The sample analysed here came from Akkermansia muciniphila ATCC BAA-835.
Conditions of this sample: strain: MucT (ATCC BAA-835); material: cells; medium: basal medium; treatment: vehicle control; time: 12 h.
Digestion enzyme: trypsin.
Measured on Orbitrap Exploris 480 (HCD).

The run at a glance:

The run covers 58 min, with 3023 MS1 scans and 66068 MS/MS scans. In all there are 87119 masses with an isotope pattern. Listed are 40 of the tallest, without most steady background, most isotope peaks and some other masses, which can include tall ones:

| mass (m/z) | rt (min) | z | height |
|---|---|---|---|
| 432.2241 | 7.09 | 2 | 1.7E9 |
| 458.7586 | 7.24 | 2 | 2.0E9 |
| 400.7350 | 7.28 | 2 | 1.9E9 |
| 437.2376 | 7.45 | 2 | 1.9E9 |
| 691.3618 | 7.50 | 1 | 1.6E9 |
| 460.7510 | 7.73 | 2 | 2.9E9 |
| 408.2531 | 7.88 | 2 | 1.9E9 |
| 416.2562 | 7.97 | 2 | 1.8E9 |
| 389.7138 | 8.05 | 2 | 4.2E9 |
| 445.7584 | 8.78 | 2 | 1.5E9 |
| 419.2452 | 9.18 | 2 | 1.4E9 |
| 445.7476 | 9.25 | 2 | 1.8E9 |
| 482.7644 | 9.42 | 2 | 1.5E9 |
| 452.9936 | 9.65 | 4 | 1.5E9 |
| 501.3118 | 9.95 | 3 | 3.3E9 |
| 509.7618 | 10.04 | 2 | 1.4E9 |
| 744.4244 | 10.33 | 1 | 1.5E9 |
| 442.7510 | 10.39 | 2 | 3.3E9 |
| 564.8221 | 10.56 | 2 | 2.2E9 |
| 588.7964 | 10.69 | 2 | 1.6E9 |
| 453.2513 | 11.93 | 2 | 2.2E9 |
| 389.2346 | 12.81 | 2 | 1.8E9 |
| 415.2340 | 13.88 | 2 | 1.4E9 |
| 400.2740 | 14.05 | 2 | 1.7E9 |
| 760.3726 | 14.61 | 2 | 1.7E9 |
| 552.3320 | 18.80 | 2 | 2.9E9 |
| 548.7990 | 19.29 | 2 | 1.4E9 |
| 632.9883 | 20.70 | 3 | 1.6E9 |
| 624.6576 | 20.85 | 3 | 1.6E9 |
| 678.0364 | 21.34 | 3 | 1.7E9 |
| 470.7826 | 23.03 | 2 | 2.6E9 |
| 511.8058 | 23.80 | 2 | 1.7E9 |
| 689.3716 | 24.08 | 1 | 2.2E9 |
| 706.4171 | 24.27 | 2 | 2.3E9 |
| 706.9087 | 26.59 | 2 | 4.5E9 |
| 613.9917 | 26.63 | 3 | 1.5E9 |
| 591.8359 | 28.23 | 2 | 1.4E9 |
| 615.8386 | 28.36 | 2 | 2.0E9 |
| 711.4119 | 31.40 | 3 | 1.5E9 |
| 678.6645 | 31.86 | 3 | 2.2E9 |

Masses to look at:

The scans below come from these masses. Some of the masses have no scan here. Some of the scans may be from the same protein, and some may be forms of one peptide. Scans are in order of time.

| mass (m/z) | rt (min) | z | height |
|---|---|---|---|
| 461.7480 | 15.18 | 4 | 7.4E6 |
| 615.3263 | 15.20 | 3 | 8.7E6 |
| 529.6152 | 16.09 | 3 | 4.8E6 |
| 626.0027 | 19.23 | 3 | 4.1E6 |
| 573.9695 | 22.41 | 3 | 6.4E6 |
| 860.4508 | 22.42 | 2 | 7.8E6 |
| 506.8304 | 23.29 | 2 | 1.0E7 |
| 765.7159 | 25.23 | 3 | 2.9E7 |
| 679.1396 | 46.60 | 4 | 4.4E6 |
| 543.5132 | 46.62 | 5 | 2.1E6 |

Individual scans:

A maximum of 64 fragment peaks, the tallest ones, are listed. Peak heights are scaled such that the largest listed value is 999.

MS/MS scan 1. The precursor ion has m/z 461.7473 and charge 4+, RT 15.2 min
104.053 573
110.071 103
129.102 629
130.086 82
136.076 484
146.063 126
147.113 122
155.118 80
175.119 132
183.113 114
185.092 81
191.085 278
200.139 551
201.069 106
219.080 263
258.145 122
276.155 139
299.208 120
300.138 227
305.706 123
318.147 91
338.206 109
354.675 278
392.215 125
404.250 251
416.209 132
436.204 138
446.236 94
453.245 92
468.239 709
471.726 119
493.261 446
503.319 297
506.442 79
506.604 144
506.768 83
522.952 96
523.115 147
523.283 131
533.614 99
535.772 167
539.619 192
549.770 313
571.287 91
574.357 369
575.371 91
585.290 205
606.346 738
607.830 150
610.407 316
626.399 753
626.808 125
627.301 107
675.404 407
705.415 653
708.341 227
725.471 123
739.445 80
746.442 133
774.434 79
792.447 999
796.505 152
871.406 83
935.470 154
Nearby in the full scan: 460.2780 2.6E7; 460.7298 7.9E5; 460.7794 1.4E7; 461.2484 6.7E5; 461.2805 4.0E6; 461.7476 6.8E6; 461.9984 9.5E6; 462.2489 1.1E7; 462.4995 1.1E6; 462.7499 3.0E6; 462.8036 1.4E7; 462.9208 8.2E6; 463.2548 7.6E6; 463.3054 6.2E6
What each peak is: y1 147.113, y2 276.155, y3 404.250, y4 503.319, y5 574.357, y6 675.404, y6 2+ 338.206, y7 746.442, y14 3+ 539.619, b8 935.470, b8 2+ 468.239, b9 2+ 549.770, b10 2+ 585.290, y1-H2O 129.102, y1-NH3 130.086, y2-H2O 258.145, b11-H2O 2+ 626.808, b11-NH3 2+ 627.301, a2 200.139, int(AVK) 299.208, immonium H 110.071, immonium Y 136.076
Peptide call: NIHRLGEDYATAVKEK (firm)
Protein: HlyD family efflux transporter periplasmic adaptor subunit (Amuc_0694, B2UPZ6)

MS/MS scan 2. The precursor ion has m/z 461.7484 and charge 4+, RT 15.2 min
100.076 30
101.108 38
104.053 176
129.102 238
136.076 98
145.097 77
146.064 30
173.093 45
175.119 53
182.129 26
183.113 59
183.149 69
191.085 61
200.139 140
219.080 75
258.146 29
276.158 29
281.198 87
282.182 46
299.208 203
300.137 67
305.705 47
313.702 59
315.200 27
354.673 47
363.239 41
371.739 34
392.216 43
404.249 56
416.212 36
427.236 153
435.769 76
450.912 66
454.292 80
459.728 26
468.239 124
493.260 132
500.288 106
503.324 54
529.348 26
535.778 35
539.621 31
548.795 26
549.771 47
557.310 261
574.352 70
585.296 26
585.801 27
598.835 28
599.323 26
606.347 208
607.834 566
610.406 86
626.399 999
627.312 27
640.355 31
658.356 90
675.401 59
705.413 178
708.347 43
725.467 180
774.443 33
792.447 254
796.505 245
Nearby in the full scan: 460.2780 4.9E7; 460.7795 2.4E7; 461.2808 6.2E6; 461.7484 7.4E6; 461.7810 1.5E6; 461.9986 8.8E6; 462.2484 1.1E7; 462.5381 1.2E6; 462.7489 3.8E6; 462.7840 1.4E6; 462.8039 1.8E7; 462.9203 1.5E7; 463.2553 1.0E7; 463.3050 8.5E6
Same precursor as scan 1 and at about the same time. The peaks in common include scan 1's b9 2+, b10 2+, y2, y3, y4, y5, y6 and y14 3+.
What each peak is: y2 276.158, y3 404.249, y4 503.324, y5 574.352, y6 675.401, y14 3+ 539.621, b8 2+ 468.239, b9 2+ 549.771, b10 2+ 585.296, y1-H2O 129.102, y2-H2O 258.146, b8-NH3 2+ 459.728, a2 200.139, immonium K 101.108, immonium Y 136.076, b10 2+ 13C 585.801
Peptide call: NIHRLGEDYATAVKEK (good)
Protein: HlyD family efflux transporter periplasmic adaptor subunit (Amuc_0694, B2UPZ6)

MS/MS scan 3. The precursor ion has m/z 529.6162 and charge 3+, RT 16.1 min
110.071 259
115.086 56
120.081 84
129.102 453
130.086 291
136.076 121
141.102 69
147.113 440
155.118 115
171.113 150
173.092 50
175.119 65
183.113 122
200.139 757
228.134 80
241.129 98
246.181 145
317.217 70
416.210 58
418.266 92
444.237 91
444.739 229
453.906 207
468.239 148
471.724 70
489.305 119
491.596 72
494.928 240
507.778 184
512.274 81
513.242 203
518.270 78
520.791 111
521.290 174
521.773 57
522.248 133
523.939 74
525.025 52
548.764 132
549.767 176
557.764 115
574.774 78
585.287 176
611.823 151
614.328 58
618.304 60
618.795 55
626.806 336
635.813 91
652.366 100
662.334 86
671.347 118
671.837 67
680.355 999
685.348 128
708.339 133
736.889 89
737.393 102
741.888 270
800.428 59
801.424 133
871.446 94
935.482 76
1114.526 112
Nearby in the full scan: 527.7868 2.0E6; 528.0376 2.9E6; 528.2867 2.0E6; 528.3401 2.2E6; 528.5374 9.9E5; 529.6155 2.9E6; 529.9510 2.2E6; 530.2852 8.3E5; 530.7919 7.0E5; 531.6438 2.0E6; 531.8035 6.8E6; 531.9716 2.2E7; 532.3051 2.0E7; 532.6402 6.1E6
Against scan 1, this peptide measures about 257.13 Da lighter. Recurring here: that scan's b8 2+, b9 2+, b10 2+ and y1. Moved by the same mass, divided by the ion's charge: scan 1's y4 to 246.181 (y2 here), y5 to 317.217 (y3 here), y6 to 418.266 (y4 here), y7 to 489.305 (y5 here), y14 3+ to 453.906 (y12 3+ here).
What each peak is: y1 147.113, y2 246.181, y3 317.217, y4 418.266, y5 489.305, y6 652.366, y11 2+ 611.823, y12 2+ 680.355, y12 3+ 453.906, y13 2+ 736.889, b2 228.134, b4 521.290, b8 2+ 468.239, b9 2+ 549.767, b10 2+ 585.287, b11 2+ 635.813, y1-H2O 129.102, y1-NH3 130.086, y12-H2O 2+ 671.347, y12-NH3 2+ 671.837, b11-H2O 2+ 626.806, b12-H2O 2+ 662.334, a2 200.139, prec-NH3 3+ 523.939, int(LG) 171.113, int(AT) 173.092, immonium H 110.071, immonium Y 136.076, y13 2+ 13C 737.393
Peptide call: NIHRLGEDYATAVK (firm)
Protein: HlyD family efflux transporter periplasmic adaptor subunit (Amuc_0694, B2UPZ6)

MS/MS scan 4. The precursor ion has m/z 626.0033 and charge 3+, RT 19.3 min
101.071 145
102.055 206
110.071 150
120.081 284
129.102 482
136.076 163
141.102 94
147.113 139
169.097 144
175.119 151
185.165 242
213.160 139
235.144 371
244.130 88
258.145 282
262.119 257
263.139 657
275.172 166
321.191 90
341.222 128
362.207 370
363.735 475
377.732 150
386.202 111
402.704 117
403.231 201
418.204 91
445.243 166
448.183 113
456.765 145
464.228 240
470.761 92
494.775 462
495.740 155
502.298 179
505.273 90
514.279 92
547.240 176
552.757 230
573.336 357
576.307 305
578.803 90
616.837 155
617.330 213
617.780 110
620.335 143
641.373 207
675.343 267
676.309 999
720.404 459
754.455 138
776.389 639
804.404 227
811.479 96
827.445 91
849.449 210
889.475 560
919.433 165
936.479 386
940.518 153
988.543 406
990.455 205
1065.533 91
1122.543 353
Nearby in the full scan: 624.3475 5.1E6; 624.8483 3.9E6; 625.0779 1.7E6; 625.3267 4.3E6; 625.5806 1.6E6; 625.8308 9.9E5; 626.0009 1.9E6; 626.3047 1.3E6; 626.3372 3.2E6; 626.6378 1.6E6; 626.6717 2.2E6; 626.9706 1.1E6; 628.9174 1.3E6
What each peak is: y1 147.113, y3 275.172, y4 403.231, y5 502.298, y6 573.336, y7 720.404, y8 849.449, y9 936.479, y11 1122.543, b5 641.373, b5 2+ 321.191, b6 754.455, b6 2+ 377.732, b7 811.479, b8 940.518, b8 2+ 470.761, b9 2+ 514.279, b10 2+ 578.803, y1-H2O 129.102, y3-NH3 258.145, y4-NH3 386.202, b9-H2O 2+ 505.273, immonium Q 101.071, immonium E 102.055, immonium F 120.081
Peptide call: RLKNELGESEFAVQGAK (firm)
Protein: HlyD family efflux transporter periplasmic adaptor subunit (Amuc_0694, B2UPZ6)

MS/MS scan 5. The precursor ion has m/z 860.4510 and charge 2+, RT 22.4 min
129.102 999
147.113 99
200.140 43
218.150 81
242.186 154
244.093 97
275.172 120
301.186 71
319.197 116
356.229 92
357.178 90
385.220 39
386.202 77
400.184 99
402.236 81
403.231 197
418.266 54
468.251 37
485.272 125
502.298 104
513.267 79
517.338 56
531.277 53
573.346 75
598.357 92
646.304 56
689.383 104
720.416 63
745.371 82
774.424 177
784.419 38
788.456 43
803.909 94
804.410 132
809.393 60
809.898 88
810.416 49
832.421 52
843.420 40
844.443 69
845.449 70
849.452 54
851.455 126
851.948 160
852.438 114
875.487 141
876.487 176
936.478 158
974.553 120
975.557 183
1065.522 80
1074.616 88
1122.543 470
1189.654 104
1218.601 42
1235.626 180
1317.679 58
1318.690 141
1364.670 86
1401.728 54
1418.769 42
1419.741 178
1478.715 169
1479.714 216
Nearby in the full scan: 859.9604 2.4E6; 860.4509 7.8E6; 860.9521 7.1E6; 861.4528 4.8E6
Against scan 4, the neutral mass is about 156.10 Da lighter. The peaks in common include that scan's y1, y3, y4, y5, y8, y9 and y11. Shifted by that mass: scan 4's b5 to 485.272 (b4 here), b6 to 598.357 (b5 here), b8 to 784.419 (b7 here).
What each peak is: y1 147.113, y2 218.150, y3 275.172, y4 403.231, y5 502.298, y8 849.452, y9 936.478, y10 1065.522, y11 1122.543, y12 1235.626, y13 1364.670, y14 1478.715, y15 2+ 803.909, b2 242.186, b3 356.229, b4 485.272, b5 598.357, b7 784.419, b11 1218.601, b12 1317.679, y1-H2O 129.102, y2-H2O 200.140, y4-H2O 385.220, y4-NH3 386.202, y8-NH3 832.421, b4-NH3 468.251, int(NE) 244.093, int(NEL) 357.178, y15 2+ 13C 804.410, y14 13C 1479.714
Peptide call: LKNELGESEFAVQGAK (firm)
Protein: HlyD family efflux transporter periplasmic adaptor subunit (Amuc_0694, B2UPZ6)
Further peaks fit a co-eluting peptide: TAKTEDVVSVGDVVTAK, charge 2, m/z 859.96; its peaks: b3 301.186, y3 319.197, b4 402.236, y4 418.266, y5 517.338, b5 531.277, b6 646.304, y7 689.383, b7 745.371, y8 788.456, b8 844.443, y9 875.487, y10 974.553

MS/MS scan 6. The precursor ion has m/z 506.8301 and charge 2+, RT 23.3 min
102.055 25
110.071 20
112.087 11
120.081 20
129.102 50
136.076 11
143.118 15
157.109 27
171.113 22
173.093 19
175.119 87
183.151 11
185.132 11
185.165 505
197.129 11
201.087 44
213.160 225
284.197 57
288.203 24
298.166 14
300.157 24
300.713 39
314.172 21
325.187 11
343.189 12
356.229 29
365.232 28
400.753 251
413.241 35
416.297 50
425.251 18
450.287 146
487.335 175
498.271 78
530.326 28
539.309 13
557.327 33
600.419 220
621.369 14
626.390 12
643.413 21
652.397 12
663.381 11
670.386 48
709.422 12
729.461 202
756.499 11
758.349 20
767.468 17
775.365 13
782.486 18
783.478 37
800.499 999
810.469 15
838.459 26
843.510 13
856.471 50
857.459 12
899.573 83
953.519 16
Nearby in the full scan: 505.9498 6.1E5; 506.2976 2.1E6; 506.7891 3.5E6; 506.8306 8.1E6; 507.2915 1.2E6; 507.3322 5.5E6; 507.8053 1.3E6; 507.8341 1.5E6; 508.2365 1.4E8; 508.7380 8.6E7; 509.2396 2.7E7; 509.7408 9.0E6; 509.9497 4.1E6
What each peak is: y1 175.119, y2 288.203, y3 416.297, y4 487.335, y5 600.419, y5 2+ 300.713, y6 729.461, y6 2+ 365.232, y7 800.499, y7 2+ 400.753, y8 899.573, y8 2+ 450.287, b2 213.160, b3 284.197, b4 413.241, y1-H2O 157.109, y6-H2O 2+ 356.229, y7-H2O 782.486, y7-NH3 783.478, a2 185.165, int(VA-CO) 143.118, int(VA) 171.113, int(AE-CO) 173.093, int(AE) 201.087, int(VAE) 300.157, int(AEL) 314.172, immonium E 102.055, immonium R-NH3 112.087
Peptide call: LVAELAKLR (firm)
Protein: HlyD family efflux transporter periplasmic adaptor subunit (Amuc_0694, B2UPZ6)
Further peaks fit a co-eluting peptide: RWPVLGER, charge 2, m/z 506.79; its peaks: b2 343.189, b4 539.309, b5 652.397, y6 670.386, b7 838.459, y7 856.471

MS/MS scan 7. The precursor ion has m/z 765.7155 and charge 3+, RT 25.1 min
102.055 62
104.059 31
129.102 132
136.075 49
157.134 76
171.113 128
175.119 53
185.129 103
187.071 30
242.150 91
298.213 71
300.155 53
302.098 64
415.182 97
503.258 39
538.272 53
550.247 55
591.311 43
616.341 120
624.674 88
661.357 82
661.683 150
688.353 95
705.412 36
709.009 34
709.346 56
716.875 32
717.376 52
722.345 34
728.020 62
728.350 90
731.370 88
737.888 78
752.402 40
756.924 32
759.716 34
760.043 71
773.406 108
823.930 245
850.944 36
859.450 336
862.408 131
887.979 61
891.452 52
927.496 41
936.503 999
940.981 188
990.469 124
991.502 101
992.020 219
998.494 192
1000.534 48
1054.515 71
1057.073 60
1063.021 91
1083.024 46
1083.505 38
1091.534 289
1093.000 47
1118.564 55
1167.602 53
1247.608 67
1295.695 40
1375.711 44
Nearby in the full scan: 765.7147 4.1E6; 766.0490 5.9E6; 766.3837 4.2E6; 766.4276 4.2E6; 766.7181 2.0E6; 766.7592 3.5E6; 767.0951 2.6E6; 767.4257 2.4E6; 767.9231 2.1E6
What each peak is: y1 175.119, y4 503.258, y5 616.341, y6 731.370, y7 862.408, y8 990.469, y9 1118.564, y10 1247.608, y11 1375.711, y11 2+ 688.353, y12 2+ 737.888, y13 2+ 773.406, y14 2+ 823.930, y15 2+ 859.450, y16 2+ 940.981, y17 2+ 998.494, y18 2+ 1063.021, y18 3+ 709.009, y19 2+ 1091.534, y19 3+ 728.020, b2 171.113, b3 300.155, b4 415.182, y15-NH3 2+ 850.944, prec-H2O 3+ 759.716, prec-NH3 3+ 760.043, int(GE) 187.071, int(GED) 302.098, immonium E 102.055, immonium Y 136.075, y18 3+ 13C 709.346, y19 3+ 13C 728.350
Peptide call: LGEDYATAVKEKQMDLEQAR (firm)
Protein: HlyD family efflux transporter periplasmic adaptor subunit (Amuc_0694, B2UPZ6)
Further peaks fit a co-eluting peptide: ALIQPGTLAHKLYGKDSVTER, charge 3, m/z 766.43; its peaks: b2 185.129, b3 298.213, y5 591.311, y8 891.452, y9 1054.515, y10 1167.602, y11 1295.695

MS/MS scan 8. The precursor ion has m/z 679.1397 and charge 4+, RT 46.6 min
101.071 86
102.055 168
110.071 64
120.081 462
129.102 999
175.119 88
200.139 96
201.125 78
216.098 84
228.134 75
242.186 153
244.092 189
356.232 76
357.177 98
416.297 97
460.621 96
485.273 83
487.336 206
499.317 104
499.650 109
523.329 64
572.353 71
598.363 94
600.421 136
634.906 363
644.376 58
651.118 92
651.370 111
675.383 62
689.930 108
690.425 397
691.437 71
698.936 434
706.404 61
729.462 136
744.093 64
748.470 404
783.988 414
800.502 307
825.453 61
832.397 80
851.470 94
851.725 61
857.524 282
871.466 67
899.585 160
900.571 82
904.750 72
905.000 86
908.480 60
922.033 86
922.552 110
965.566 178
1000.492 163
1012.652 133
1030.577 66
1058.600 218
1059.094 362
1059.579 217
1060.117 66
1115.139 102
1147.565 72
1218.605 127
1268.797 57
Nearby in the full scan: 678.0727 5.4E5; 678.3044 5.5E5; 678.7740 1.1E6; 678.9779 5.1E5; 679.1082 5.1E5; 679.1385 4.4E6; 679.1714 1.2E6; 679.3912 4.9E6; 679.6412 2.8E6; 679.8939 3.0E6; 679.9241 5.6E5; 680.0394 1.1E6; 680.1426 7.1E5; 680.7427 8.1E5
Against scan 5, this peptide measures about 993.64 Da heavier. Shared peaks include scan 5's b2, b3, b4, b5 and b11. Moved by the same mass: that scan's y3 to 1268.797 (y12 here).
What each peak is: y1 175.119, y3 416.297, y4 487.336, y5 600.421, y6 729.462, y7 800.502, y9 1012.652, y12 1268.797, y12 2+ 634.906, y13 2+ 698.936, y14 2+ 748.470, y14 3+ 499.317, y15 2+ 783.988, y16 2+ 857.524, y17 2+ 922.033, y18 2+ 965.566, y20 2+ 1058.600, y21 2+ 1115.139, b2 242.186, b3 356.232, b4 485.273, b5 598.363, b8 871.466, b9 1000.492, b10 1147.565, b11 1218.605, y3-NH3 2+ 200.139, y13-H2O 2+ 689.930, y13-NH3 2+ 690.425, int(NE-CO) 216.098, int(VQ) 228.134, int(NE) 244.092, int(NEL) 357.177, immonium Q 101.071, immonium E 102.055, immonium F 120.081, y14 3+ 13C 499.650, y20 2+ 13C 1059.094
Peptide call: LKNELGESEFAVQGAKLVAELAKLR (firm)
Protein: HlyD family efflux transporter periplasmic adaptor subunit (Amuc_0694, B2UPZ6)

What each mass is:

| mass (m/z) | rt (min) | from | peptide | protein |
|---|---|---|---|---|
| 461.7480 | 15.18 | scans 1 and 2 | NIHRLGEDYATAVKEK | HlyD family efflux transporter periplasmic adaptor subunit (B2UPZ6) |
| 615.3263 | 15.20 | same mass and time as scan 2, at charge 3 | NIHRLGEDYATAVKEK | HlyD family efflux transporter periplasmic adaptor subunit (B2UPZ6) |
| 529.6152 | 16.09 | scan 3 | NIHRLGEDYATAVK | HlyD family efflux transporter periplasmic adaptor subunit (B2UPZ6) |
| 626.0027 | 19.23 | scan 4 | RLKNELGESEFAVQGAK | HlyD family efflux transporter periplasmic adaptor subunit (B2UPZ6) |
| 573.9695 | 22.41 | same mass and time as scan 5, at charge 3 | LKNELGESEFAVQGAK | HlyD family efflux transporter periplasmic adaptor subunit (B2UPZ6) |
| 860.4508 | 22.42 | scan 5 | LKNELGESEFAVQGAK | HlyD family efflux transporter periplasmic adaptor subunit (B2UPZ6) |
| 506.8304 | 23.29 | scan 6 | LVAELAKLR | HlyD family efflux transporter periplasmic adaptor subunit (B2UPZ6) |
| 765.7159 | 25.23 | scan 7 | LGEDYATAVKEKQMDLEQAR | HlyD family efflux transporter periplasmic adaptor subunit (B2UPZ6) |
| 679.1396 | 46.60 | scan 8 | LKNELGESEFAVQGAKLVAELAKLR | HlyD family efflux transporter periplasmic adaptor subunit (B2UPZ6) |
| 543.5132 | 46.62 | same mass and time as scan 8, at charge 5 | LKNELGESEFAVQGAKLVAELAKLR | HlyD family efflux transporter periplasmic adaptor subunit (B2UPZ6) |

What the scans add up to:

- Scans 1, 2, 3, 4, 5, 6, 7 and 8: 7 peptides of HlyD family efflux transporter periplasmic adaptor subunit (Amuc_0694, B2UPZ6). These scans cover residues 182-231 of its 394 residues.